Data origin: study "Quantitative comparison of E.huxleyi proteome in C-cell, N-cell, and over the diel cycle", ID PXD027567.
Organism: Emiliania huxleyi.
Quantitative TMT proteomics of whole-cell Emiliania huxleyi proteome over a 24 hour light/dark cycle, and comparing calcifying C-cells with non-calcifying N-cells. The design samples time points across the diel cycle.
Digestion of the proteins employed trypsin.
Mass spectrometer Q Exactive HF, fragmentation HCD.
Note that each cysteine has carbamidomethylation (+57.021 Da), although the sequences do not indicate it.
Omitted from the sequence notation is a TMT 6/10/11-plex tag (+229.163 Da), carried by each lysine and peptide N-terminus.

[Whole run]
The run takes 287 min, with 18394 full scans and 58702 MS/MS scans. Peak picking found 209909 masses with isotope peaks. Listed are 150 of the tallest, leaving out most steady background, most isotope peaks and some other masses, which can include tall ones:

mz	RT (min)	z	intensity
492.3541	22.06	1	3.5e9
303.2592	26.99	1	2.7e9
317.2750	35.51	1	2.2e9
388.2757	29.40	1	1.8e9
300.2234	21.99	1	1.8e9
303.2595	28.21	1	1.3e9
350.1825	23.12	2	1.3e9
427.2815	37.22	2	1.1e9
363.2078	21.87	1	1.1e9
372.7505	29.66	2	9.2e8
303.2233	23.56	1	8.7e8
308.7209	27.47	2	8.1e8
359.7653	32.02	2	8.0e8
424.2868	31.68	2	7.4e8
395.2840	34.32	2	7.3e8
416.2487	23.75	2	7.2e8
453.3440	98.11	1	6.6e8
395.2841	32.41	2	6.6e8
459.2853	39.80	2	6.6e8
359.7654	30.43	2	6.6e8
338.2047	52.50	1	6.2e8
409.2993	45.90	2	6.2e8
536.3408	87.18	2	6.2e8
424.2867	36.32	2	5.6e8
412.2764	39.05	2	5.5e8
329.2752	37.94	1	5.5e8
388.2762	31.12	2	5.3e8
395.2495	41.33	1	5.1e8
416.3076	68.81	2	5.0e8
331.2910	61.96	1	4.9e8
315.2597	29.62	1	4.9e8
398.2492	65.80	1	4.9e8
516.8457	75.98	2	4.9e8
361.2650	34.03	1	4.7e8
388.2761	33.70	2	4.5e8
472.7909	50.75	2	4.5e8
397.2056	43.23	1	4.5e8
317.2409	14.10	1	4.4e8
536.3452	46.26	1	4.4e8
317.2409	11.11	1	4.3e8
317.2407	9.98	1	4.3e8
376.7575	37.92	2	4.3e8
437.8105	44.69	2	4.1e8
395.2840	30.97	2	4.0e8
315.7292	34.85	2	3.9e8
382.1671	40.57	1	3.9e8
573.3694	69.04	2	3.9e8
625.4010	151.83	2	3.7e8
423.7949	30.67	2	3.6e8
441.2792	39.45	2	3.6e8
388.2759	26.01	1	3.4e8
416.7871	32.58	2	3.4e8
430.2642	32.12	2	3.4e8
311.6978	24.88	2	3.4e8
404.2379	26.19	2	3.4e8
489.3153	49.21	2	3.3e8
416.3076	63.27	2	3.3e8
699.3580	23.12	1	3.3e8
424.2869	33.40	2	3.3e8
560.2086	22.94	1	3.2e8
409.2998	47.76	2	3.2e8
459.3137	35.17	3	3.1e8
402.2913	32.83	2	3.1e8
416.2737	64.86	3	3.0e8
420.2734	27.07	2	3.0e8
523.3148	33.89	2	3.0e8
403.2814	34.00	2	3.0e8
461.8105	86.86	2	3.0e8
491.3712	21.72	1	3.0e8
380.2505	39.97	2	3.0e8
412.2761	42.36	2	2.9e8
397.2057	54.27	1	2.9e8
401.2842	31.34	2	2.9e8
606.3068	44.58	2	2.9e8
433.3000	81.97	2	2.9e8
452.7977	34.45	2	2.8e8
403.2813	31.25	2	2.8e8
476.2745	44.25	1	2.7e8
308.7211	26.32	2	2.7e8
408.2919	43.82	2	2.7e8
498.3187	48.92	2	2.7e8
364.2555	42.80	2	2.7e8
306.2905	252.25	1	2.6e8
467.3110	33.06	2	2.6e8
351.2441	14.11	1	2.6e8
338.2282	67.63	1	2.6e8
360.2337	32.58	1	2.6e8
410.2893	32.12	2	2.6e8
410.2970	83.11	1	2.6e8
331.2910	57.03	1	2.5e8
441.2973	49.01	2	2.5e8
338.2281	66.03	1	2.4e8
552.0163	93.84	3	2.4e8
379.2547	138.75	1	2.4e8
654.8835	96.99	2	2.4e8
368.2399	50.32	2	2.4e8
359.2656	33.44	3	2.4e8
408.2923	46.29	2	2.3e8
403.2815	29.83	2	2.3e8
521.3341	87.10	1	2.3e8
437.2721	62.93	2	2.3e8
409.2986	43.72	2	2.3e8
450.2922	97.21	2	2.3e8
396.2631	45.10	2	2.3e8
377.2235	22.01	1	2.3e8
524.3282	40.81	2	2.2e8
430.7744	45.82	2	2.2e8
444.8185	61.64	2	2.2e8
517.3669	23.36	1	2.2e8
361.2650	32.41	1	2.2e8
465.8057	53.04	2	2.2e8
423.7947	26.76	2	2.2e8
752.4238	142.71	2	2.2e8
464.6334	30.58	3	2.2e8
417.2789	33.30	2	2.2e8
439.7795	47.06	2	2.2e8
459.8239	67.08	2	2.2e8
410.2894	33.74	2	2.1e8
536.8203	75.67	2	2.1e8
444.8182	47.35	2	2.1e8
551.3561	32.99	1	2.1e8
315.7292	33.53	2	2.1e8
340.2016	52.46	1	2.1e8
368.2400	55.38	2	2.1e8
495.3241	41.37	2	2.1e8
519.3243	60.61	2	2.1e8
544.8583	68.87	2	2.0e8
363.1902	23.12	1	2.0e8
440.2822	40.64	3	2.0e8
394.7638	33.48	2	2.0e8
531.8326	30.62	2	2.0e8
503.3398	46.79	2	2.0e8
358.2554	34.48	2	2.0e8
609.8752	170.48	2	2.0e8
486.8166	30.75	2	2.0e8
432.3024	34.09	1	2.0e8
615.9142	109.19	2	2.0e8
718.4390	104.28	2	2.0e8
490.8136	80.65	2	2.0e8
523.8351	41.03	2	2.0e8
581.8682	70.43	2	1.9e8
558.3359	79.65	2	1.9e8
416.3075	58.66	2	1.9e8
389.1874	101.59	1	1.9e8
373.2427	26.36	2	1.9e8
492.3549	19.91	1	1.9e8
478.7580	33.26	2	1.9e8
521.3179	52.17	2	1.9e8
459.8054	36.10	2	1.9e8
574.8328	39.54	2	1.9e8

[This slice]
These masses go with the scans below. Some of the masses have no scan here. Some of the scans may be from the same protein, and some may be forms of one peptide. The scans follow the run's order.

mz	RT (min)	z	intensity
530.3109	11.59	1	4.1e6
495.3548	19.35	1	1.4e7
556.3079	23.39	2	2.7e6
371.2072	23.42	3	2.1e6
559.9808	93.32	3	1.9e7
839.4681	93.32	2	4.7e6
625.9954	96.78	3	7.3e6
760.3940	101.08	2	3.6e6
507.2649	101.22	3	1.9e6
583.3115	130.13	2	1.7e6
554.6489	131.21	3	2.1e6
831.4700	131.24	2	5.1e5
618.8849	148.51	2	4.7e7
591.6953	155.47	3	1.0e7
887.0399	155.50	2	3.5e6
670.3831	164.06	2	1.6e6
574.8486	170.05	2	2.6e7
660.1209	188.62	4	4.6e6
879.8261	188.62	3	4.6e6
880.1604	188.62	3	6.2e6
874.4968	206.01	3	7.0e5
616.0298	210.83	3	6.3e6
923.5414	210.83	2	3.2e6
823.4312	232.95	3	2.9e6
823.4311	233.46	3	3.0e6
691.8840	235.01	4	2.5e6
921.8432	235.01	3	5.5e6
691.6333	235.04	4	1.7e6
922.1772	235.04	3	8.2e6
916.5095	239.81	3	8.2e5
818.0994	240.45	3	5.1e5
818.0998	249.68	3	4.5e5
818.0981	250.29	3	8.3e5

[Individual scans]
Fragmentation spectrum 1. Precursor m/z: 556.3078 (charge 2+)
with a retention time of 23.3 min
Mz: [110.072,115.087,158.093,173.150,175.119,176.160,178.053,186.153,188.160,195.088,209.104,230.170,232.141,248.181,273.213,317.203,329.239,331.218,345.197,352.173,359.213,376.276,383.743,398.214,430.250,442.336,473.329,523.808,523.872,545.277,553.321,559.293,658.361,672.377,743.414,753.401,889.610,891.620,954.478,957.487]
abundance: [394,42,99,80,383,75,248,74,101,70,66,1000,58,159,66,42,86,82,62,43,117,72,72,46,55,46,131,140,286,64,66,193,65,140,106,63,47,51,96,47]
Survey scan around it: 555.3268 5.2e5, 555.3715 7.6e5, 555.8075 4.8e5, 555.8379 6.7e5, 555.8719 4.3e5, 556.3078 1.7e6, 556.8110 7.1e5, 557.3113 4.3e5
Peptide: EAELAHGR (confident, 98%)
Source protein: Light harvesting protein (Lhcf37, R1BGZ8)
Marked peaks: 110.072 (immonium H) | 158.093 (y1-NH3+) | 175.119 (y1+) | 230.170 (intact tag) | 232.141 (y2+) | 331.218 (a1+) | 352.173 (y3-NH3+) | 359.213 (b1+) | 430.250 (b2+) | 553.321 (y5+) | 559.293 (b3+) | 672.377 (b4+) | 743.414 (b5+) | 753.401 (y7+)

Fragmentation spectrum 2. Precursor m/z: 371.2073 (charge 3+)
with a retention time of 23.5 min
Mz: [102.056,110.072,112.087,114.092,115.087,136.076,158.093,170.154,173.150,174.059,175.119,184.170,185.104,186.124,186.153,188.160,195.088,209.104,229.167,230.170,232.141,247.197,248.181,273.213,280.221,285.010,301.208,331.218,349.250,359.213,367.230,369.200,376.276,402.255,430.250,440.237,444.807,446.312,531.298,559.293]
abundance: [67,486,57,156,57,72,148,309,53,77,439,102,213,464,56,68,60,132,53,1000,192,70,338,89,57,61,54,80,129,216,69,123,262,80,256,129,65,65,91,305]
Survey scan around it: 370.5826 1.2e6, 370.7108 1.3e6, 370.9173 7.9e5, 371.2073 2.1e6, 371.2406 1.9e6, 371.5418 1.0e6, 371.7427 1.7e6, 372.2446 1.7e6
Same neutral mass as scan 1, in a different charge state and at about the same time. The peaks in common include scan 1's b1+, b2+, b3+, y1+ and y2+.
Peptide: EAELAHGR (confident, 98%)
Source protein: Light harvesting protein (Lhcf37, R1BGZ8)
Marked peaks: 102.056 (immonium E) | 110.072 (immonium H) | 112.087 (immonium R-NH3) | 158.093 (y1-NH3+) | 175.119 (y1+) | 185.104 (y3++) | 195.088 (int(HG)) | 209.104 (int(AH)) | 230.170 (intact tag) | 232.141 (y2+) | 331.218 (a1+) | 359.213 (b1+) | 369.200 (y3+) | 402.255 (a2+) | 430.250 (b2+) | 440.237 (y4+) | 531.298 (a3+) | 559.293 (b3+)

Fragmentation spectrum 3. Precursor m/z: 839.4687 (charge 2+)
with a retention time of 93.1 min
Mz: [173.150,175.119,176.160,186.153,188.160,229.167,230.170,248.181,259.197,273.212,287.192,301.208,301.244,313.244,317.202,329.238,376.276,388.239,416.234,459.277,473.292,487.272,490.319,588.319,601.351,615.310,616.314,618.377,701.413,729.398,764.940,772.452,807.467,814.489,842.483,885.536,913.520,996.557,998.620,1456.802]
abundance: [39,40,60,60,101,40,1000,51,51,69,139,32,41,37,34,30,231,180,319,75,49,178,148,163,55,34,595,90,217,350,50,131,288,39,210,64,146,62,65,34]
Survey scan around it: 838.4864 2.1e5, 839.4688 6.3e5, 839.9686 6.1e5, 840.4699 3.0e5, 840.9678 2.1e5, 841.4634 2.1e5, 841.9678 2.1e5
Peptide: GEAELLAM[Oxidation]QNK (confident, 99%)
Source protein: Light harvesting protein (Lhcf37, R1BGZ8)
Marked peaks: 230.170 (intact tag) | 259.197 (a1+) | 287.192 (b1+) | 376.276 (y1+) | 388.239 (a2+) | 416.234 (b2+) | 459.277 (a3+) | 473.292 (y2-NH3+) | 487.272 (b3+) | 490.319 (y2+) | 588.319 (a4+) | 601.351 (y3-NH3+) | 616.314 (b4+) | 618.377 (y3+) | 701.413 (y4-CH4SO+) | 729.398 (b5+) | 772.452 (y5-CH4SO+) | 807.467 (p-CH4SO++) | 814.489 (a6+) | 842.483 (b6+) | 885.536 (y6-CH4SO+) | 913.520 (b7+) | 996.557 (b8-CH4SO+) | 998.620 (y7-CH4SO+)

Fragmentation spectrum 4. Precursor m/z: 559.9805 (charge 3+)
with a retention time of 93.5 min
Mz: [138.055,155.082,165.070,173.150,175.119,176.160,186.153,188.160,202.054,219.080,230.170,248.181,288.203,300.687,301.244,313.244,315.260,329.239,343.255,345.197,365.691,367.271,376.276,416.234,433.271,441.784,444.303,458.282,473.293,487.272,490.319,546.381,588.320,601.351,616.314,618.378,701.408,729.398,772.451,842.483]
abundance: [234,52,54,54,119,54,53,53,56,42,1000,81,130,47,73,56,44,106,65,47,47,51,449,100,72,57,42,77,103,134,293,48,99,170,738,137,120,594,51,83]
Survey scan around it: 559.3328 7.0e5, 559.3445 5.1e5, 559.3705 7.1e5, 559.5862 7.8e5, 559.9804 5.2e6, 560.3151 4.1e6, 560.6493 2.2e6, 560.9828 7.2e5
The same neutral mass as scan 3, in a different charge state and at about the same time. The peaks in common include that scan's b2+, b3+, b4+, b5+, b6+, y1+, y2+ and y3+.
Peptide: GEAELLAM[Oxidation]QNK (confident, 99%)
Source protein: Light harvesting protein (Lhcf37, R1BGZ8)
Marked peaks: 219.080 (int(AM[Oxidation])) | 230.170 (intact tag) | 376.276 (y1+) | 416.234 (b2+) | 473.293 (y2-NH3+) | 487.272 (b3+) | 490.319 (y2+) | 588.320 (a4+) | 601.351 (y3-NH3+) | 616.314 (b4+) | 618.378 (y3+) | 701.408 (a5+) | 729.398 (b5+) | 772.451 (y5-CH4SO+) | 842.483 (b6+)

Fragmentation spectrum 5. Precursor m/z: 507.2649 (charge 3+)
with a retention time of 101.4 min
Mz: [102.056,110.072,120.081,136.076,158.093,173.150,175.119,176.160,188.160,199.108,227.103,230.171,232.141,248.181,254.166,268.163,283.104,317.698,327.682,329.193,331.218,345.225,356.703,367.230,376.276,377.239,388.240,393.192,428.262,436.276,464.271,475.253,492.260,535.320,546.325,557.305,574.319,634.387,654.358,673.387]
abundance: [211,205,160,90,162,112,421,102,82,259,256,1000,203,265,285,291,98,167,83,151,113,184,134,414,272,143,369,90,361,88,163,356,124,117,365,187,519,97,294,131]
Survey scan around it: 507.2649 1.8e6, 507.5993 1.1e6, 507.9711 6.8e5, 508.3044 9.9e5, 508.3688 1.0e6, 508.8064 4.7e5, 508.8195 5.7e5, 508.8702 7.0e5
Peptide: TGWVEPEVAM[Oxidation]R (confident, 99%)
Source protein: Light harvesting protein (Lhcf37, R1BGZ8)
Marked peaks: 102.056 (immonium E) | 158.093 (y1-NH3+) | 175.119 (y1+) | 230.171 (intact tag) | 329.193 (y3-CH4SO+) | 331.218 (b1+) | 388.240 (b2+) | 393.192 (y3+) | 428.262 (y4-CH4SO+) | 492.260 (y4+) | 546.325 (a3+) | 557.305 (y5-CH4SO+) | 574.319 (b3+) | 654.358 (y6-CH4SO+) | 673.387 (b4+)

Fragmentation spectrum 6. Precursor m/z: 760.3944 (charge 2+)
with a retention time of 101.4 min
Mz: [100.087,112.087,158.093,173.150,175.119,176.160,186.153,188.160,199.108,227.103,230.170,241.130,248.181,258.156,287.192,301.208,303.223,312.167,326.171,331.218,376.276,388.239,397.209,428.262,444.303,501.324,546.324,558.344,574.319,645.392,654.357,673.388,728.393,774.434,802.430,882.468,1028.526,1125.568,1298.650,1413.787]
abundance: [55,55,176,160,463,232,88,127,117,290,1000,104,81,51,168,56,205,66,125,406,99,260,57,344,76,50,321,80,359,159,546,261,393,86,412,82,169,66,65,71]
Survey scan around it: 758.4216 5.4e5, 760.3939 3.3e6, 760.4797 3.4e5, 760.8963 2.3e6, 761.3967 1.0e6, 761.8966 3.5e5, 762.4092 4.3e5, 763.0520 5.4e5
The same neutral mass as scan 5, in a different charge state and at about the same time. Recurring here: that scan's b1+, b2+, b3+, b4+ and y1+.
Peptide: TGWVEPEVAM[Oxidation]R (confident, 99%)
Source protein: Light harvesting protein (Lhcf37, R1BGZ8)
Marked peaks: 112.087 (immonium R-NH3) | 158.093 (y1-NH3+) | 175.119 (y1+) | 230.170 (intact tag) | 258.156 (y2-CH4SO+) | 303.223 (a1+) | 326.171 (int(VEP)) | 331.218 (b1+) | 388.239 (b2+) | 397.209 (int(PEVA)) | 428.262 (y4-CH4SO+) | 546.324 (a3+) | 574.319 (b3+) | 645.392 (a4+) | 654.357 (y6-CH4SO+) | 673.388 (b4+) | 728.393 (p-CH4SO++) | 774.434 (a5+) | 802.430 (b5+) | 882.468 (y8-CH4SO+) | 1028.526 (b7+) | 1125.568 (y10-CH4SO+)

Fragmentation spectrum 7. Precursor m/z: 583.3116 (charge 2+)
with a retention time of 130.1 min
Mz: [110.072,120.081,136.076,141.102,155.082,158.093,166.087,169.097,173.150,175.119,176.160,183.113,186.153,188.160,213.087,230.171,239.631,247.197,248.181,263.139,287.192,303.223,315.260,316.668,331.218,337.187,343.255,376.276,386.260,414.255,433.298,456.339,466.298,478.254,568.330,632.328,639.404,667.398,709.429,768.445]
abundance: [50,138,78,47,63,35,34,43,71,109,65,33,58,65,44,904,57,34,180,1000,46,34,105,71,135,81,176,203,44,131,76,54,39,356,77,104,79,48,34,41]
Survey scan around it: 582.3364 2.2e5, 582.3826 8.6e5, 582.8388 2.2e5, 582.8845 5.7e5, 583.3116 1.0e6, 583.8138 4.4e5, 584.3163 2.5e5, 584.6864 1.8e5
Peptide: TM[Oxidation]PGVTAPF (confident, 99%)
Source protein: Light harvesting protein (Lhcf37, R1BGZ8)
Marked peaks: 120.081 (immonium F) | 166.087 (y1+) | 230.171 (intact tag) | 263.139 (y2+) | 303.223 (a1+) | 331.218 (b1+) | 414.255 (b2-CH4SO+) | 478.254 (b2+) | 568.330 (b4-CH4SO+) | 632.328 (b4+) | 667.398 (b5-CH4SO+) | 768.445 (b6-CH4SO+)

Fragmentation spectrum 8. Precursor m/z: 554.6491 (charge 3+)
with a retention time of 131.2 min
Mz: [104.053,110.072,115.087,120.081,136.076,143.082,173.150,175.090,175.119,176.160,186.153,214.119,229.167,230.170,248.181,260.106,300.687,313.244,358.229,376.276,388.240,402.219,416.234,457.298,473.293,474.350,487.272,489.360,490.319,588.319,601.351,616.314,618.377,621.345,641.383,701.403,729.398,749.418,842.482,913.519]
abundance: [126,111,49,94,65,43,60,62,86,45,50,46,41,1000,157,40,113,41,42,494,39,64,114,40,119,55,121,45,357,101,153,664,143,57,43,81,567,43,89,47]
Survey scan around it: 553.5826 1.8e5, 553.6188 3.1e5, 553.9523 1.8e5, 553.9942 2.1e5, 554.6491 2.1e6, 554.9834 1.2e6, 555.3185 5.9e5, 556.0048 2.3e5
Compared with scan 4, the neutral mass is about 15.99 Da lighter. Recurring here: that scan's b2+, b3+, b4+, b5+, b6+, y1+, y2+ and y3+.
Peptide: GEAELLAMQNK (confident, 99%)
Source protein: Light harvesting protein (Lhcf37, R1BGZ8)
Marked peaks: 104.053 (immonium M) | 230.170 (intact tag) | 260.106 (int(MQ)) | 376.276 (y1+) | 388.240 (a2+) | 402.219 (y5-NH3++) | 416.234 (b2+) | 473.293 (y2-NH3+) | 487.272 (b3+) | 490.319 (y2+) | 588.319 (a4+) | 601.351 (y3-NH3+) | 616.314 (b4+) | 618.377 (y3+) | 701.403 (a5+) | 729.398 (b5+) | 749.418 (y4+) | 842.482 (b6+) | 913.519 (b7+)

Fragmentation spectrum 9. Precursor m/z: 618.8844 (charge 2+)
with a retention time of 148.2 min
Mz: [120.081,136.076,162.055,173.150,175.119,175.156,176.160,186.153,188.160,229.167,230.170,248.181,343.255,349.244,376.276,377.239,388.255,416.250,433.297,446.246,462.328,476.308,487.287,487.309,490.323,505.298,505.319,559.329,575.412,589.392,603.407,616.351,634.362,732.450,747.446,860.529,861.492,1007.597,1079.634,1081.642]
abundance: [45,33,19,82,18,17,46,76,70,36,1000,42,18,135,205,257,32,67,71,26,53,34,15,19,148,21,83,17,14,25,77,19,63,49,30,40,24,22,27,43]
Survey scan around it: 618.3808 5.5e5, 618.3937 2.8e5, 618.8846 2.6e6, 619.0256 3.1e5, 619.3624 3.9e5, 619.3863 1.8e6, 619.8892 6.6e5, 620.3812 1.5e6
Peptide: no peptide assigned

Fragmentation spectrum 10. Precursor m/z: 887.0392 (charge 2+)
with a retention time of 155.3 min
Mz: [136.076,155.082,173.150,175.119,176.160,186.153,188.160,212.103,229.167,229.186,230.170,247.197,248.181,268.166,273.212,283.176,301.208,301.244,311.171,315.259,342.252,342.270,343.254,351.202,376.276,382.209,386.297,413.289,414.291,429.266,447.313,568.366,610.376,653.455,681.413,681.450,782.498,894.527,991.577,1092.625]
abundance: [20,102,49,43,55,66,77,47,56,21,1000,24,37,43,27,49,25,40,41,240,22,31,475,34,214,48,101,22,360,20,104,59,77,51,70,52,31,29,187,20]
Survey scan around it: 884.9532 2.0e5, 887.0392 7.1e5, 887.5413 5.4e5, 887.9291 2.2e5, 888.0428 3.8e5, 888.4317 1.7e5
Peptide: LAPGLTPGGVAYAK (confident, 99%)
Source protein: Light harvesting protein (Lhcf37, R1BGZ8)
Marked peaks: 136.076 (immonium Y) | 155.082 (int(PG)) | 212.103 (int(PGG)) | 230.170 (intact tag) | 268.166 (int(PGL)) | 311.171 (int(PGGV)) | 315.259 (a1+) | 343.254 (b1+) | 376.276 (y1+) | 382.209 (int(PGGVA)) | 386.297 (a2+) | 414.291 (b2+) | 447.313 (y2+) | 568.366 (b4+) | 610.376 (y3+) | 653.455 (a5+) | 681.413 (y4+) | 681.450 (b5+) | 782.498 (b6+) | 894.527 (y7+) | 991.577 (y8+) | 1092.625 (y9+)

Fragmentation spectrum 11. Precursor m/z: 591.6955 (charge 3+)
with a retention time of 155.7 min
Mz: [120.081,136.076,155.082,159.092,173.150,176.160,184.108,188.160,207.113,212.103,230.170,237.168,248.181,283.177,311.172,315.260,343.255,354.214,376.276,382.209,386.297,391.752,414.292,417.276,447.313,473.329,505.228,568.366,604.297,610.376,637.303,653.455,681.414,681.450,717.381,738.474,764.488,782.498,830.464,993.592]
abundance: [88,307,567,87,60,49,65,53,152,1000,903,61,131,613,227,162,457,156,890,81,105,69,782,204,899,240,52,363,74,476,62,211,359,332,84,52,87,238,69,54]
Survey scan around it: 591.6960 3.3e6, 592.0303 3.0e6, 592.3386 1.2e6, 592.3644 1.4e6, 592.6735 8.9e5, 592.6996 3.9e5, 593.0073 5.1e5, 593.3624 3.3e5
Same neutral mass as scan 10, in a different charge state and at about the same time. The peaks in common include scan 10's b2+, b4+, b5+, b6+, y1+, y2+, y3+ and y4+.
Peptide: LAPGLTPGGVAYAK (confident, 99%)
Source protein: Light harvesting protein (Lhcf37, R1BGZ8)
Marked peaks: 136.076 (immonium Y) | 155.082 (int(PG)) | 212.103 (int(PGG)) | 230.170 (intact tag) | 311.172 (int(PGGV)) | 315.260 (a1+) | 343.255 (b1+) | 376.276 (y1+) | 382.209 (int(PGGVA)) | 386.297 (a2+) | 414.292 (b2+) | 447.313 (y2+) | 568.366 (b4+) | 610.376 (y3+) | 653.455 (a5+) | 681.414 (y4+) | 681.450 (b5+) | 764.488 (b6-H2O+) | 782.498 (b6+) | 993.592 (b9+)

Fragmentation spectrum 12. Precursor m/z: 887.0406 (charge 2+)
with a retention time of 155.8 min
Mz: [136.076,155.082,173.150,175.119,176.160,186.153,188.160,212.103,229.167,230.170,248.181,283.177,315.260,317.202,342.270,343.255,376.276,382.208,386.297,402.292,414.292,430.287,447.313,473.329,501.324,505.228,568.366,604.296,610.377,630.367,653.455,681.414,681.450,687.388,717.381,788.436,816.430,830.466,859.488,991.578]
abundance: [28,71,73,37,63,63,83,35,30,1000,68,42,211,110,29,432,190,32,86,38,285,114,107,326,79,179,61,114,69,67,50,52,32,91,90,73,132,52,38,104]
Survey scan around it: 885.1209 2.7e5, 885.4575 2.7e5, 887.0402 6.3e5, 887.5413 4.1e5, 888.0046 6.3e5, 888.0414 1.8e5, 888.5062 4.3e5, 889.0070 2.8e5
The same neutral mass as scan 11, in a different charge state and at about the same time. Shared peaks include that scan's b1+, b2+, b4+, b5+, y1+, y2+, y3+ and y4+.
Peptide: LAPGLTPGGVAYAK (confident, 99%)
Source protein: Light harvesting protein (Lhcf37, R1BGZ8)
Marked peaks: 136.076 (immonium Y) | 212.103 (int(PGG)) | 230.170 (intact tag) | 315.260 (a1+) | 343.255 (b1+) | 376.276 (y1+) | 382.208 (int(PGGVA)) | 386.297 (a2+) | 414.292 (b2+) | 430.287 (y2-NH3+) | 447.313 (y2+) | 568.366 (b4+) | 610.377 (y3+) | 653.455 (a5+) | 681.414 (y4+) | 681.450 (b5+) | 991.578 (y8+)

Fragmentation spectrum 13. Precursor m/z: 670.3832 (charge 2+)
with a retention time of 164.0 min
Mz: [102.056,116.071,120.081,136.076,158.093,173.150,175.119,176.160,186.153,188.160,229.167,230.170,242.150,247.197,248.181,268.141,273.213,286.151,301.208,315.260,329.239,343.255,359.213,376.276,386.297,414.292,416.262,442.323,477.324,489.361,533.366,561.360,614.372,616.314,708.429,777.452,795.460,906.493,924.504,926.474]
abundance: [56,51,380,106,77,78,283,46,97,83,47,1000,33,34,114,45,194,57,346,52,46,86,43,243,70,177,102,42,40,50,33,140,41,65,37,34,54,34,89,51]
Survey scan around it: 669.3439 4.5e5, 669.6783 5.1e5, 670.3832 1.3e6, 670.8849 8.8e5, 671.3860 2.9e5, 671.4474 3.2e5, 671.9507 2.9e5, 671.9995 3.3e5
Peptide: AIFFSEIQR (confident, 99%)
Source protein: Light harvesting protein (Lhcf37, R1BGZ8)
Marked peaks: 102.056 (immonium E) | 120.081 (immonium F) | 158.093 (y1-NH3+) | 175.119 (y1+) | 230.170 (intact tag) | 242.150 (int(IQ)) | 273.213 (a1+) | 286.151 (y2-NH3+) | 301.208 (b1+) | 386.297 (a2+) | 414.292 (b2+) | 416.262 (y3+) | 533.366 (a3+) | 561.360 (b3+) | 708.429 (b4+) | 777.452 (b5-H2O+) | 795.460 (b5+) | 906.493 (b6-H2O+) | 924.504 (b6+) | 926.474 (y7+)

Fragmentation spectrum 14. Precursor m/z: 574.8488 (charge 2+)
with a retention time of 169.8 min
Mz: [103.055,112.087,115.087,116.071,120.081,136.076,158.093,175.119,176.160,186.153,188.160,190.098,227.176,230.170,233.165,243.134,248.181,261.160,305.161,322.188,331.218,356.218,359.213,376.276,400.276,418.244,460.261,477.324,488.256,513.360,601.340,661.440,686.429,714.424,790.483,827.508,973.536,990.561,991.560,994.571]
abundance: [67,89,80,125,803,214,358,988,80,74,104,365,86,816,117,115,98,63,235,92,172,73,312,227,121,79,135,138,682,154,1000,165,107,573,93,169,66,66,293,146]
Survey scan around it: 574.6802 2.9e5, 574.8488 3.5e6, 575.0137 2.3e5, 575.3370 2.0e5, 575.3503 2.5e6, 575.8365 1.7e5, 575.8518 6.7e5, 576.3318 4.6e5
Peptide: EELLLFR (confident, 99%)
Source protein: Light harvesting protein (Lhcf37, R1BGZ8)
Marked peaks: 112.087 (immonium R-NH3) | 120.081 (immonium F) | 158.093 (y1-NH3+) | 175.119 (y1+) | 227.176 (int(LL)) | 230.170 (intact tag) | 233.165 (int(LF-CO)) | 243.134 (int(EL)) | 261.160 (int(LF)) | 305.161 (y2-NH3+) | 322.188 (y2+) | 356.218 (int(ELL)) | 359.213 (b1+) | 418.244 (y3-NH3+) | 460.261 (a2+) | 488.256 (b2+) | 601.340 (b3+) | 661.440 (y5+) | 686.429 (a4+) | 714.424 (b4+) | 790.483 (y6+) | 827.508 (b5+)

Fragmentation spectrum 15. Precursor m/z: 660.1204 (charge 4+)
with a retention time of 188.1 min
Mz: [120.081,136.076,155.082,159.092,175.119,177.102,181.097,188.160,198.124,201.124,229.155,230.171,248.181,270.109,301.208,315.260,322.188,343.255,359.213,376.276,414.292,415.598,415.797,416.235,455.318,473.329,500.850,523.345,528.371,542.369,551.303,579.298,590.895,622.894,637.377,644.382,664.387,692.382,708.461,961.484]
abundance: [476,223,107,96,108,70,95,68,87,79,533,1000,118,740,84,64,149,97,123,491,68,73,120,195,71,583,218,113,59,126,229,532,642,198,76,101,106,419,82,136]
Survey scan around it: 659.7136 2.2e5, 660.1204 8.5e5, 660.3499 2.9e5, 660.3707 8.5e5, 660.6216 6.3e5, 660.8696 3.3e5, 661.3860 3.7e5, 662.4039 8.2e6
Peptide: EGYLPGDLGFDPM[Oxidation]GLKPK (confident, 99%)
Source protein: Light harvesting protein (Lhcf37, R1BGZ8)
Marked peaks: 120.081 (immonium F) | 136.076 (immonium Y) | 155.082 (int(PG)) | 230.171 (intact tag) | 270.109 (int(PGD)) | 359.213 (b1+) | 376.276 (y1+) | 415.598 (y7+++) | 415.797 (y3++) | 416.235 (b2+) | 455.318 (y2-H2O+) | 473.329 (y2+) | 500.850 (y5++) | 528.371 (int(GLK)) | 551.303 (a3+) | 579.298 (b3+) | 590.895 (y7-CH4SO++) | 622.894 (y7++) | 664.387 (a4+) | 692.382 (b4+) | 961.484 (b7+)

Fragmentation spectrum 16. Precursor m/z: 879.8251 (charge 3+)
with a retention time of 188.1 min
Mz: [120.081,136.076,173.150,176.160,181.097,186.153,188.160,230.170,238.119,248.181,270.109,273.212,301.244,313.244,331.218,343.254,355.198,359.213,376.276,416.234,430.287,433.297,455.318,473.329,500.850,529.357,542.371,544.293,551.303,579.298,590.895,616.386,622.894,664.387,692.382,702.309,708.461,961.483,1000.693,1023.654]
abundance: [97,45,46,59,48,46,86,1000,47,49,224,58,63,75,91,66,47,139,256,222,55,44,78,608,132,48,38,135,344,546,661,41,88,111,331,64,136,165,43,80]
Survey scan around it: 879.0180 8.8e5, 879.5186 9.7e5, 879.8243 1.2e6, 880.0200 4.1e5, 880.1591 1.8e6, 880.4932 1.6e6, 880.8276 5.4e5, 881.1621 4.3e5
The same neutral mass as scan 15, at another charge and at about the same time. Shared peaks include that scan's b2+, b3+, b4+, b7+, y1+, y2+, y5++ and y7++.
Peptide: EGYLPGDLGFDPM[Oxidation]GLKPK (confident, 99%)
Source protein: Light harvesting protein (Lhcf37, R1BGZ8)
Marked peaks: 120.081 (immonium F) | 136.076 (immonium Y) | 230.170 (intact tag) | 270.109 (int(PGD)) | 331.218 (a1+) | 359.213 (b1+) | 376.276 (y1+) | 416.234 (b2+) | 455.318 (y2-H2O+) | 473.329 (y2+) | 500.850 (y5++) | 551.303 (a3+) | 579.298 (b3+) | 590.895 (y7-CH4SO++) | 622.894 (y7++) | 664.387 (a4+) | 692.382 (b4+) | 961.483 (b7+) | 1000.693 (y5+)

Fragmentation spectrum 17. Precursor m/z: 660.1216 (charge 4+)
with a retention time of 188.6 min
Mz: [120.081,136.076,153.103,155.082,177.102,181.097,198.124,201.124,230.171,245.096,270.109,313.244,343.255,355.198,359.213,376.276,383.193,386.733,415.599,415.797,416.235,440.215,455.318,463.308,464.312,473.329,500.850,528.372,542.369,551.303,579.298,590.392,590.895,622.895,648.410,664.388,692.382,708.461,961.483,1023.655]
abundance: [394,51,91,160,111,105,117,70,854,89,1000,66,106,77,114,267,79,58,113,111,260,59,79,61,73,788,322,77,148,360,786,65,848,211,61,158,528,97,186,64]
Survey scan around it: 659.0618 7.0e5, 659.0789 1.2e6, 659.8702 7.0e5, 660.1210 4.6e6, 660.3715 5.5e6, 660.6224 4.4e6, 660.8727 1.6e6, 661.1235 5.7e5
The same neutral mass as scan 16, at another charge. Recurring here: that scan's b2+, b3+, b4+, b7+, y1+, y2+, y5++ and y7++.
Peptide: EGYLPGDLGFDPM[Oxidation]GLKPK (confident, 99%)
Source protein: Light harvesting protein (Lhcf37, R1BGZ8)
Marked peaks: 120.081 (immonium F) | 136.076 (immonium Y) | 155.082 (int(PG)) | 230.171 (intact tag) | 245.096 (int(PM[Oxidation])) | 270.109 (int(PGD)) | 359.213 (b1+) | 376.276 (y1+) | 383.193 (int(LPGD)) | 415.599 (y7+++) | 415.797 (y3++) | 416.235 (b2+) | 440.215 (int(PGDLG)) | 455.318 (y2-H2O+) | 473.329 (y2+) | 500.850 (y5++) | 528.372 (int(GLK)) | 551.303 (a3+) | 579.298 (b3+) | 590.895 (y7-CH4SO++) | 622.895 (y7++) | 664.388 (a4+) | 692.382 (b4+) | 961.483 (b7+)

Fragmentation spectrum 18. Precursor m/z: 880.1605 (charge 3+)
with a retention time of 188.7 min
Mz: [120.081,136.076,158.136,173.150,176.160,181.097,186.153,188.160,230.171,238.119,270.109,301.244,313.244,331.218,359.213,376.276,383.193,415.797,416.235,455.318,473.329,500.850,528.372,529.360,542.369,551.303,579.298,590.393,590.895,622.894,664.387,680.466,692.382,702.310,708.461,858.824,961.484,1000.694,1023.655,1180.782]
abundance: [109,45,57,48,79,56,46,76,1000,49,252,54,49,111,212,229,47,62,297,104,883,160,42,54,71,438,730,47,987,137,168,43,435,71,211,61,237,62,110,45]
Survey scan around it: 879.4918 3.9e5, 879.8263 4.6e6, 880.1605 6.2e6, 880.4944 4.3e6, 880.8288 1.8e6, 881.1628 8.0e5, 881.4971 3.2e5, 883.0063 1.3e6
Peptide: EGYLPGDLGFDPM[Oxidation]GLKPK via the M+1 peak (confident, 98%)
Source protein: Light harvesting protein (Lhcf37, R1BGZ8)
Marked peaks: 120.081 (immonium F) | 136.076 (immonium Y) | 230.171 (intact tag) | 270.109 (int(PGD)) | 331.218 (a1+) | 359.213 (b1+) | 376.276 (y1+) | 383.193 (int(LPGD)) | 415.797 (y3++) | 416.235 (b2+) | 455.318 (y2-H2O+) | 473.329 (y2+) | 500.850 (y5++) | 528.372 (int(GLK)) | 551.303 (a3+) | 579.298 (b3+) | 590.895 (y7-CH4SO++) | 622.894 (y7++) | 664.387 (a4+) | 692.382 (b4+) | 961.484 (b7+) | 1000.694 (y5+) | 1180.782 (y7-CH4SO+)

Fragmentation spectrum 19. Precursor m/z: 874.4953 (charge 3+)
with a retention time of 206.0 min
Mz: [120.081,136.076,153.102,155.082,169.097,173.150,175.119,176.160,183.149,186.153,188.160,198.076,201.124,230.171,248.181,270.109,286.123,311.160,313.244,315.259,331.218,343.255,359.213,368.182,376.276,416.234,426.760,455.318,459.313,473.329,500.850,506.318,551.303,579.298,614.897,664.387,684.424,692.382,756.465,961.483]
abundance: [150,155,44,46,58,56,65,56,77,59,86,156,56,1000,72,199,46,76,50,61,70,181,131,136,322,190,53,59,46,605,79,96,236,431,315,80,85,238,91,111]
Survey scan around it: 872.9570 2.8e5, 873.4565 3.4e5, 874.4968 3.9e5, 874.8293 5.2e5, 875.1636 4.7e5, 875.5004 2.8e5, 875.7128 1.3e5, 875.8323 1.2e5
Against scan 15, this peptide measures about 15.99 Da lighter. Shared peaks include scan 15's b1+, b2+, b3+, b4+, b7+, y1+, y2+ and y5++. Moved by the same mass, divided by the ion's charge: scan 15's y7++ to 614.897.
Peptide: EGYLPGDLGFDPMGLKPK (confident, 99%)
Source protein: Light harvesting protein (Lhcf37, R1BGZ8)
Marked peaks: 120.081 (immonium F) | 136.076 (immonium Y) | 155.082 (int(PG)) | 230.171 (intact tag) | 270.109 (int(PGD)) | 286.123 (int(PMG)) | 331.218 (a1+) | 359.213 (b1+) | 376.276 (y1+) | 416.234 (b2+) | 455.318 (y2-H2O+) | 473.329 (y2+) | 500.850 (y5++) | 551.303 (a3+) | 579.298 (b3+) | 614.897 (y7++) | 664.387 (a4+) | 692.382 (b4+) | 756.465 (int(PMGLK)) | 961.483 (b7+)

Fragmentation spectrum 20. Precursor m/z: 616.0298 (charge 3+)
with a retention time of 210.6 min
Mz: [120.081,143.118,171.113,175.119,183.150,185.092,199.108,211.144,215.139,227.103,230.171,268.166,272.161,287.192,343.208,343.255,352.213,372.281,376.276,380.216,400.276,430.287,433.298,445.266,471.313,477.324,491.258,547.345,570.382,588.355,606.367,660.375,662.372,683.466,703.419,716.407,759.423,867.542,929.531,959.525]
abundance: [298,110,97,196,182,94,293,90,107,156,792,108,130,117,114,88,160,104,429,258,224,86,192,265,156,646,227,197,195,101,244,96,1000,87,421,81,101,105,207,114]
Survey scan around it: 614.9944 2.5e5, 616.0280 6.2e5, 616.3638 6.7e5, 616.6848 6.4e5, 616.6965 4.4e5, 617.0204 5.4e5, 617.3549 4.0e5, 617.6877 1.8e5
Peptide: GLFDPLGLTPETK (confident, 99%)
Source protein: Light harvesting protein (Lhcf37, R1BGZ8)
Marked peaks: 120.081 (immonium F) | 143.118 (int(LG-CO)) | 171.113 (int(LG)) | 183.150 (int(PL-CO)) | 199.108 (int(TP)) | 211.144 (int(PL)) | 215.139 (int(LT)) | 227.103 (int(PE)) | 230.171 (intact tag) | 268.166 (int(PLG)) | 272.161 (int(GLT)) | 287.192 (b1+) | 343.208 (y4-H2O++) | 352.213 (y4++) | 372.281 (a2+) | 376.276 (y1+) | 400.276 (b2+) | 477.324 (y2+) | 547.345 (b3+) | 588.355 (y3-H2O+) | 606.367 (y3+) | 662.372 (b4+) | 703.419 (y4+) | 759.423 (b5+) | 929.531 (b7+)

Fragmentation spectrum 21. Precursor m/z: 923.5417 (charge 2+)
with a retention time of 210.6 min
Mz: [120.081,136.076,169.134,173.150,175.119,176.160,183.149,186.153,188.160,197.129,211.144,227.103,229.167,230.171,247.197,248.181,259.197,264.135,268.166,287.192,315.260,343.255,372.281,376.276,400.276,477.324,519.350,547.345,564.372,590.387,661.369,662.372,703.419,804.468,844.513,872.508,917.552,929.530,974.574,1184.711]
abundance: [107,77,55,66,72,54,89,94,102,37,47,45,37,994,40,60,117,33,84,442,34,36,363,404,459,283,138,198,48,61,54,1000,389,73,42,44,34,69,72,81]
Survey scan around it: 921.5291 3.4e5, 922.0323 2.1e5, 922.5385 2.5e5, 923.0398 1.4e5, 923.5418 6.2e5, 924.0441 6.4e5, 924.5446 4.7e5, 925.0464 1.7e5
Same neutral mass as scan 20, at another charge and at about the same time. The peaks in common include scan 20's b1+, b2+, b3+, b4+, b7+, y1+, y2+ and y4+.
Peptide: GLFDPLGLTPETK (confident, 99%)
Source protein: Light harvesting protein (Lhcf37, R1BGZ8)
Marked peaks: 120.081 (immonium F) | 183.149 (int(PL-CO)) | 211.144 (int(PL)) | 227.103 (int(PE)) | 230.171 (intact tag) | 259.197 (a1+) | 268.166 (int(PLG)) | 287.192 (b1+) | 372.281 (a2+) | 376.276 (y1+) | 400.276 (b2+) | 477.324 (y2+) | 519.350 (a3+) | 547.345 (b3+) | 662.372 (b4+) | 703.419 (y4+) | 804.468 (y5+) | 844.513 (a6+) | 872.508 (b6+) | 917.552 (y6+) | 929.530 (b7+) | 974.574 (y7+) | 1184.711 (y9+)

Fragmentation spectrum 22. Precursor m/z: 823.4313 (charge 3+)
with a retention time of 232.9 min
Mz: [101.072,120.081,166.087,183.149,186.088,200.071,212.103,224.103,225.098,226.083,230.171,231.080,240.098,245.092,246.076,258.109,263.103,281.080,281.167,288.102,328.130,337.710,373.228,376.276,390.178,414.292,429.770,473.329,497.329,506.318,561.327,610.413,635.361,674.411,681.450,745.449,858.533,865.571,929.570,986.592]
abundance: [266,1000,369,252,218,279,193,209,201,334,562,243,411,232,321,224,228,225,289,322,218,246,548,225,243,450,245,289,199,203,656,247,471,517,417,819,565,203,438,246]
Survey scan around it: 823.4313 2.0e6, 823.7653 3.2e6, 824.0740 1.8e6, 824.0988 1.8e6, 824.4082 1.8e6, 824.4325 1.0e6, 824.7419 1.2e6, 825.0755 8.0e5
Peptide: LAM[Oxidation]LAIAGM[Oxidation]TAQELVTGQQNF (fairly confident, 90%)
Source protein: Light harvesting protein (Lhcf37, R1BGZ8)
Marked peaks: 101.072 (immonium Q) | 120.081 (immonium F) | 166.087 (y1+) | 230.171 (intact tag) | 263.103 (y2-NH3+) | 390.178 (y3-H2O+) | 414.292 (b2+) | 497.329 (b3-CH4SO+) | 561.327 (b3+) | 610.413 (b4-CH4SO+) | 674.411 (b4+) | 681.450 (b5-CH4SO+) | 745.449 (b5+) | 858.533 (b6+) | 865.571 (b7-CH4SO+) | 929.570 (b7+) | 986.592 (b8+)

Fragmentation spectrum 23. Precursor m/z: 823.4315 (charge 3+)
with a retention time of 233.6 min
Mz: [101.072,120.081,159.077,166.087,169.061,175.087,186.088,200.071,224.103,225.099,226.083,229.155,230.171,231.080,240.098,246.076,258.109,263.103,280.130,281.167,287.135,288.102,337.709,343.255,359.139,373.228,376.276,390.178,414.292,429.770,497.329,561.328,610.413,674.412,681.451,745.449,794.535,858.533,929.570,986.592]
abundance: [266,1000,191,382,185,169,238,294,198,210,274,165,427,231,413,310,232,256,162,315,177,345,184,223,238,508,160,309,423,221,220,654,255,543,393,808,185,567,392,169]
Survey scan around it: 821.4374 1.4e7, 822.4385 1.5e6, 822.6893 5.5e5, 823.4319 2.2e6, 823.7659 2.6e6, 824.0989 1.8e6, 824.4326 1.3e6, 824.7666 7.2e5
The same precursor as scan 22. Recurring here: scan 22's b2+, b3+, b4+, b5+, b6+, b7+, b8+ and y1+.
Peptide: LAM[Oxidation]LAIAGM[Oxidation]TAQELVTGQQNF (confident, 99%)
Source protein: Light harvesting protein (Lhcf37, R1BGZ8)
Marked peaks: 101.072 (immonium Q) | 120.081 (immonium F) | 159.077 (int(TG)) | 166.087 (y1+) | 186.088 (int(GQ)) | 230.171 (intact tag) | 240.098 (int(QE-H2O)) | 258.109 (int(QE)) | 263.103 (y2-NH3+) | 280.130 (y2+) | 287.135 (int(TGQ)) | 343.255 (b1+) | 390.178 (y3-H2O+) | 414.292 (b2+) | 497.329 (b3-CH4SO+) | 561.328 (b3+) | 610.413 (b4-CH4SO+) | 674.412 (b4+) | 681.451 (b5-CH4SO+) | 745.449 (b5+) | 794.535 (b6-CH4SO+) | 858.533 (b6+) | 929.570 (b7+) | 986.592 (b8+)

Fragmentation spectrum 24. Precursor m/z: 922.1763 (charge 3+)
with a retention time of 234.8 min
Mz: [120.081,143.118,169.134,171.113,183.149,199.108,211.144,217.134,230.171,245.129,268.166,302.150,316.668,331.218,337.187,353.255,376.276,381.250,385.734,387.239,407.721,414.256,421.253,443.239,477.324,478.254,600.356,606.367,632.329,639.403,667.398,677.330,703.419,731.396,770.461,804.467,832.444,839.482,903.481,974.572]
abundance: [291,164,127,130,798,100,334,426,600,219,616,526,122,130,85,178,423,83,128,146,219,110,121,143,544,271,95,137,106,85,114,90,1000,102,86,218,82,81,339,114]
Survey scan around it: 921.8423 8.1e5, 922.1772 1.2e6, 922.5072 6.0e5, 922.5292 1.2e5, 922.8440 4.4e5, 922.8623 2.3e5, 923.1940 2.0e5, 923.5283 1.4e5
Peptide: TM[Oxidation]PGVTAPFGLFDPLGLTPETK via the M+1 peak (confident, 98%)
Source protein: Light harvesting protein (Lhcf37, R1BGZ8)
Marked peaks: 120.081 (immonium F) | 230.171 (intact tag) | 268.166 (int(PLG)) | 302.150 (int(PFG)) | 331.218 (b1+) | 376.276 (y1+) | 381.250 (int(PLGL)) | 414.256 (b2-CH4SO+) | 477.324 (y2+) | 478.254 (b2+) | 606.367 (y3+) | 632.329 (b4+) | 667.398 (b5-CH4SO+) | 677.330 (int(PFGLFD)) | 703.419 (y4+) | 731.396 (b5+) | 804.467 (y5+) | 832.444 (b6+) | 839.482 (b7-CH4SO+) | 903.481 (b7+) | 974.572 (y7+)

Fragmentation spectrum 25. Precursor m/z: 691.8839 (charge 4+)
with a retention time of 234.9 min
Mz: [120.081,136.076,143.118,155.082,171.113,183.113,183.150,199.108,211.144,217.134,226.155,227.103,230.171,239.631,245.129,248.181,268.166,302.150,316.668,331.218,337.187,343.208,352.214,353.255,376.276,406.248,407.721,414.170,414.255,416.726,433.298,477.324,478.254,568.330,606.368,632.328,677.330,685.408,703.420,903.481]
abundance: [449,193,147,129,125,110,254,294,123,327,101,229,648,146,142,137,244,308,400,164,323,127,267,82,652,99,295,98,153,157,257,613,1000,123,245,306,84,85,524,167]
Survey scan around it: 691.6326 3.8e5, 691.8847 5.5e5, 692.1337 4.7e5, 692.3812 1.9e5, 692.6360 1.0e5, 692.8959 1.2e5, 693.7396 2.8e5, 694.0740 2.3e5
Peptide: TM[Oxidation]PGVTAPFGLFDPLGLTPETK via the M+1 peak (fairly confident, 90%)
Source protein: Light harvesting protein (Lhcf37, R1BGZ8)
Marked peaks: 120.081 (immonium F) | 143.118 (int(GL-CO)) | 155.082 (int(PG)) | 171.113 (int(GL)) | 183.150 (int(PL-CO)) | 199.108 (int(TP)) | 211.144 (int(PL)) | 217.134 (int(PF-CO)) | 227.103 (int(PE)) | 230.171 (intact tag) | 245.129 (int(PF)) | 268.166 (int(PLG)) | 302.150 (int(PFG)) | 331.218 (b1+) | 343.208 (y4-H2O++) | 352.214 (y4++) | 376.276 (y1+) | 414.255 (b2-CH4SO+) | 477.324 (y2+) | 478.254 (b2+) | 568.330 (b4-CH4SO+) | 606.368 (y3+) | 632.328 (b4+) | 677.330 (int(PFGLFD)) | 685.408 (y4-H2O+) | 703.420 (y4+) | 903.481 (b7+)

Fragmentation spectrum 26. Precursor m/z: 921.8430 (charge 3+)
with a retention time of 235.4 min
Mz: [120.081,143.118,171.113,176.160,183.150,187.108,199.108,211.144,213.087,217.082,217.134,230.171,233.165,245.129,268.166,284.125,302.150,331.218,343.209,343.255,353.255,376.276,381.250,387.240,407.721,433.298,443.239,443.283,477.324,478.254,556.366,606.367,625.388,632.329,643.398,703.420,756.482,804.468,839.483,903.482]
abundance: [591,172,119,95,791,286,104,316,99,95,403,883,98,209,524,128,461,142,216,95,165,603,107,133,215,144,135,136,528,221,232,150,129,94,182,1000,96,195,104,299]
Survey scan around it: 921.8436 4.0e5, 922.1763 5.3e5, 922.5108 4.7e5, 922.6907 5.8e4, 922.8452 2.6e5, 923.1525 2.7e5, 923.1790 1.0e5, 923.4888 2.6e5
Against scan 7, the neutral mass is about 1597.90 Da heavier. Recurring here: that scan's b1+, b2+ and b4+.
Peptide: TM[Oxidation]PGVTAPFGLFDPLGLTPETK (fairly confident, 90%)
Source protein: Light harvesting protein (Lhcf37, R1BGZ8)
Marked peaks: 120.081 (immonium F) | 230.171 (intact tag) | 268.166 (int(PLG)) | 302.150 (int(PFG)) | 331.218 (b1+) | 343.209 (y4-H2O++) | 376.276 (y1+) | 381.250 (int(PLGL)) | 477.324 (y2+) | 478.254 (b2+) | 606.367 (y3+) | 632.329 (b4+) | 703.420 (y4+) | 804.468 (y5+) | 839.483 (b7-CH4SO+) | 903.482 (b7+)

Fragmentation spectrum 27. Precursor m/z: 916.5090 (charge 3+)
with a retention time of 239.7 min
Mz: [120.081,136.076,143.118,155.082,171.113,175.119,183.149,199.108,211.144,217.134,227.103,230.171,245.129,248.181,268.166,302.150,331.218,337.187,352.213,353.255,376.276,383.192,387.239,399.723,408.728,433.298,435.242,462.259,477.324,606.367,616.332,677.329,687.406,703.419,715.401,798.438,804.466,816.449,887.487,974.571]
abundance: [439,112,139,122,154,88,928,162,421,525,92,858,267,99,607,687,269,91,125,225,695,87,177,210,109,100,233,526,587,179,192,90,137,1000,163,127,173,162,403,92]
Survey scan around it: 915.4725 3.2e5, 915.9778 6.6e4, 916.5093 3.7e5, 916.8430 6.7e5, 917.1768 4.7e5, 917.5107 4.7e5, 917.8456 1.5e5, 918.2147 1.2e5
Against scan 26, this peptide measures about 16.00 Da lighter. Shared peaks include that scan's b1+, y1+, y2+, y3+, y4+ and y5+. Moved by the same mass: scan 26's b2+ to 462.259, b4+ to 616.332, b7+ to 887.487.
Peptide: TMPGVTAPFGLFDPLGLTPETK (confident, 99%)
Source protein: Light harvesting protein (Lhcf37, R1BGZ8)
Marked peaks: 120.081 (immonium F) | 143.118 (int(GL-CO)) | 155.082 (int(PG)) | 171.113 (int(GL)) | 183.149 (int(PL-CO)) | 199.108 (int(TP)) | 211.144 (int(PL)) | 217.134 (int(PF-CO)) | 227.103 (int(PE)) | 230.171 (intact tag) | 245.129 (int(PF)) | 268.166 (int(PLG)) | 302.150 (int(PFG)) | 331.218 (b1+) | 352.213 (y4++) | 376.276 (y1+) | 383.192 (int(DPLG)) | 462.259 (b2+) | 477.324 (y2+) | 606.367 (y3+) | 616.332 (b4+) | 677.329 (int(PFGLFD)) | 687.406 (a5+) | 703.419 (y4+) | 715.401 (b5+) | 798.438 (b6-H2O+) | 804.466 (y5+) | 816.449 (b6+) | 887.487 (b7+) | 974.571 (y7+)

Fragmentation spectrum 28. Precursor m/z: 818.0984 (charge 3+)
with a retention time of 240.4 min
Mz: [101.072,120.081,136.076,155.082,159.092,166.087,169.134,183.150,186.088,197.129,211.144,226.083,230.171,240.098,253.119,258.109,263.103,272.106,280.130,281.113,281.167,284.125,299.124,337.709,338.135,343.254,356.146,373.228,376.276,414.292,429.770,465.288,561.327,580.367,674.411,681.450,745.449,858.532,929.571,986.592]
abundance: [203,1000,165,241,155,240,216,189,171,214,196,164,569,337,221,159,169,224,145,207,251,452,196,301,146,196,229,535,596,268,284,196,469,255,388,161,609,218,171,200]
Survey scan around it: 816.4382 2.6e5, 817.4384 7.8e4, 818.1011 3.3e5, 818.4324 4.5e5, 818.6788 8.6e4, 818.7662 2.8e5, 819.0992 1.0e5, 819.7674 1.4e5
Compared with scan 22, the neutral mass is about 16.00 Da lighter. The peaks in common include that scan's b2+, b3+, b4+, b5+, b6+, b7+, b8+ and y1+.
Peptide: LAM[Oxidation]LAIAGMTAQELVTGQQNF (confident, 99%)
Source protein: Light harvesting protein (Lhcf37, R1BGZ8)
Marked peaks: 101.072 (immonium Q) | 120.081 (immonium F) | 166.087 (y1+) | 230.171 (intact tag) | 263.103 (y2-NH3+) | 280.130 (y2+) | 343.254 (b1+) | 414.292 (b2+) | 561.327 (b3+) | 674.411 (b4+) | 681.450 (b5-CH4SO+) | 745.449 (b5+) | 858.532 (b6+) | 929.571 (b7+) | 986.592 (b8+)

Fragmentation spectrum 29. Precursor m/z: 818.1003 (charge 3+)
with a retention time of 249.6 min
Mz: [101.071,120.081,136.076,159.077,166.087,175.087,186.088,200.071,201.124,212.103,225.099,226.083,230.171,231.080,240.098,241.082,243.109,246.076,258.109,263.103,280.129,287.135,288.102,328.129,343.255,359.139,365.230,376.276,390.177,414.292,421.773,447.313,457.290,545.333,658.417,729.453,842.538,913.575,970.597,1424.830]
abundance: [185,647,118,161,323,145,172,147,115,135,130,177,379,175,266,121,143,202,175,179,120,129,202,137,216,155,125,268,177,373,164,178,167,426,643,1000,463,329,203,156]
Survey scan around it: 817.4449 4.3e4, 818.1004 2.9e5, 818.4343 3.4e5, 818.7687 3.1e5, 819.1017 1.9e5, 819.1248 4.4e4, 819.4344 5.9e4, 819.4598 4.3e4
The same precursor as scan 28, but 9 min later. A modification may sit on another residue here, which would move the fragments between the two sites. Shared peaks include scan 28's b1+, b2+, y1+ and y2+.
Peptide: LAMLAIAGM[Oxidation]TAQELVTGQQNF (confident, 99%)
Source protein: Light harvesting protein (Lhcf37, R1BGZ8)
Marked peaks: 101.071 (immonium Q) | 120.081 (immonium F) | 159.077 (int(TG)) | 166.087 (y1+) | 186.088 (int(GQ)) | 201.124 (int(VT)) | 230.171 (intact tag) | 240.098 (int(QE-H2O)) | 243.109 (int(QN)) | 258.109 (int(QE)) | 263.103 (y2-NH3+) | 280.129 (y2+) | 287.135 (int(TGQ)) | 343.255 (b1+) | 390.177 (y3-H2O+) | 414.292 (b2+) | 545.333 (b3+) | 658.417 (b4+) | 729.453 (b5+) | 842.538 (b6+) | 913.575 (b7+) | 970.597 (b8+)

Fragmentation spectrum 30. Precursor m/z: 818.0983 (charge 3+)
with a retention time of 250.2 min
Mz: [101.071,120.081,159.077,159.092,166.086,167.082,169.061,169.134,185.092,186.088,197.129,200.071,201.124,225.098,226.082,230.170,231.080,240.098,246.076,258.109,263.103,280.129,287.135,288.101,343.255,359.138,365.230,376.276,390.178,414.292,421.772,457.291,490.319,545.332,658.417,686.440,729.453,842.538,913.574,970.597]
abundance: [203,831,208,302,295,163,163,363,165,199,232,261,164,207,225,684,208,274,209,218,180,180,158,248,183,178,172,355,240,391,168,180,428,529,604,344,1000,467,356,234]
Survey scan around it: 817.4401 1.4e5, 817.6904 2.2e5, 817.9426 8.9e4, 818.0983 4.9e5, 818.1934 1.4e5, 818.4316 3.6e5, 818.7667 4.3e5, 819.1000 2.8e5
Same precursor as scan 28, but 10 min later. A modification may sit on another residue here, which would move the fragments between the two sites. The peaks in common include scan 28's b1+, b2+, y1+ and y2+.
Peptide: LAMLAIAGM[Oxidation]TAQELVTGQQNF (confident, 99%)
Source protein: Light harvesting protein (Lhcf37, R1BGZ8)
Marked peaks: 101.071 (immonium Q) | 120.081 (immonium F) | 159.077 (int(TG)) | 166.086 (y1+) | 186.088 (int(GQ)) | 201.124 (int(VT)) | 230.170 (intact tag) | 240.098 (int(QE-H2O)) | 258.109 (int(QE)) | 263.103 (y2-NH3+) | 280.129 (y2+) | 287.135 (int(TGQ)) | 343.255 (b1+) | 390.178 (y3-H2O+) | 414.292 (b2+) | 545.332 (b3+) | 658.417 (b4+) | 729.453 (b5+) | 842.538 (b6+) | 913.574 (b7+) | 970.597 (b8+)

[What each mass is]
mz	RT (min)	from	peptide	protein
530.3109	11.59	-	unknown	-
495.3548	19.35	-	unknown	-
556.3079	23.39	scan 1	EAELAHGR	Lhcf37
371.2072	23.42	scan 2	EAELAHGR	Lhcf37
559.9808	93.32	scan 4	GEAELLAM[Oxidation]QNK	Lhcf37
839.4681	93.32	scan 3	GEAELLAM[Oxidation]QNK	Lhcf37
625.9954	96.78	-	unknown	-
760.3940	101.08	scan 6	TGWVEPEVAM[Oxidation]R	Lhcf37
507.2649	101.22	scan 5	TGWVEPEVAM[Oxidation]R	Lhcf37
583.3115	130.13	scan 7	TM[Oxidation]PGVTAPF	Lhcf37
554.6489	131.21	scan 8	GEAELLAMQNK	Lhcf37
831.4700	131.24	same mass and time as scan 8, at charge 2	GEAELLAMQNK	Lhcf37
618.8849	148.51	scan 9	unknown	-
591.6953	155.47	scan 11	LAPGLTPGGVAYAK	Lhcf37
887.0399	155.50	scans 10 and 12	LAPGLTPGGVAYAK	Lhcf37
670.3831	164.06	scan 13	AIFFSEIQR	Lhcf37
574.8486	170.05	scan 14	EELLLFR	Lhcf37
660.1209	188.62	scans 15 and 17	EGYLPGDLGFDPM[Oxidation]GLKPK	Lhcf37
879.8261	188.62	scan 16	EGYLPGDLGFDPM[Oxidation]GLKPK	Lhcf37
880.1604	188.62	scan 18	EGYLPGDLGFDPM[Oxidation]GLKPK via the M+1 peak	Lhcf37
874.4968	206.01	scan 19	EGYLPGDLGFDPMGLKPK	Lhcf37
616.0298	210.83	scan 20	GLFDPLGLTPETK	Lhcf37
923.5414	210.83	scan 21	GLFDPLGLTPETK	Lhcf37
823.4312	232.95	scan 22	LAM[Oxidation]LAIAGM[Oxidation]TAQELVTGQQNF	Lhcf37
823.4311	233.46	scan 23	LAM[Oxidation]LAIAGM[Oxidation]TAQELVTGQQNF	Lhcf37
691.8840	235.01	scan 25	TM[Oxidation]PGVTAPFGLFDPLGLTPETK via the M+1 peak	Lhcf37
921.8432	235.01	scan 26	TM[Oxidation]PGVTAPFGLFDPLGLTPETK	Lhcf37
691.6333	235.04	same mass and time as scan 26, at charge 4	TM[Oxidation]PGVTAPFGLFDPLGLTPETK	Lhcf37
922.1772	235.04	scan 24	TM[Oxidation]PGVTAPFGLFDPLGLTPETK via the M+1 peak	Lhcf37
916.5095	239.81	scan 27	TMPGVTAPFGLFDPLGLTPETK	Lhcf37
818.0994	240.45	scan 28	LAM[Oxidation]LAIAGMTAQELVTGQQNF	Lhcf37
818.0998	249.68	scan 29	LAMLAIAGM[Oxidation]TAQELVTGQQNF	Lhcf37
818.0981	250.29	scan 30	LAMLAIAGM[Oxidation]TAQELVTGQQNF	Lhcf37

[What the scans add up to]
- Scans 1, 2, 3, 4, 5, 6, 7, 8, 10, 11, 12, 13, 14, 15, 16, 17, 18, 19, 20, 21, 22, 23, 24, 25, 26, 27, 28, 29 and 30: 11 peptides of Light harvesting protein (Lhcf37, R1BGZ8). These scans cover residues 12-62, 111-119, 122-132, 136-164 and 171-191 of its 191 residues.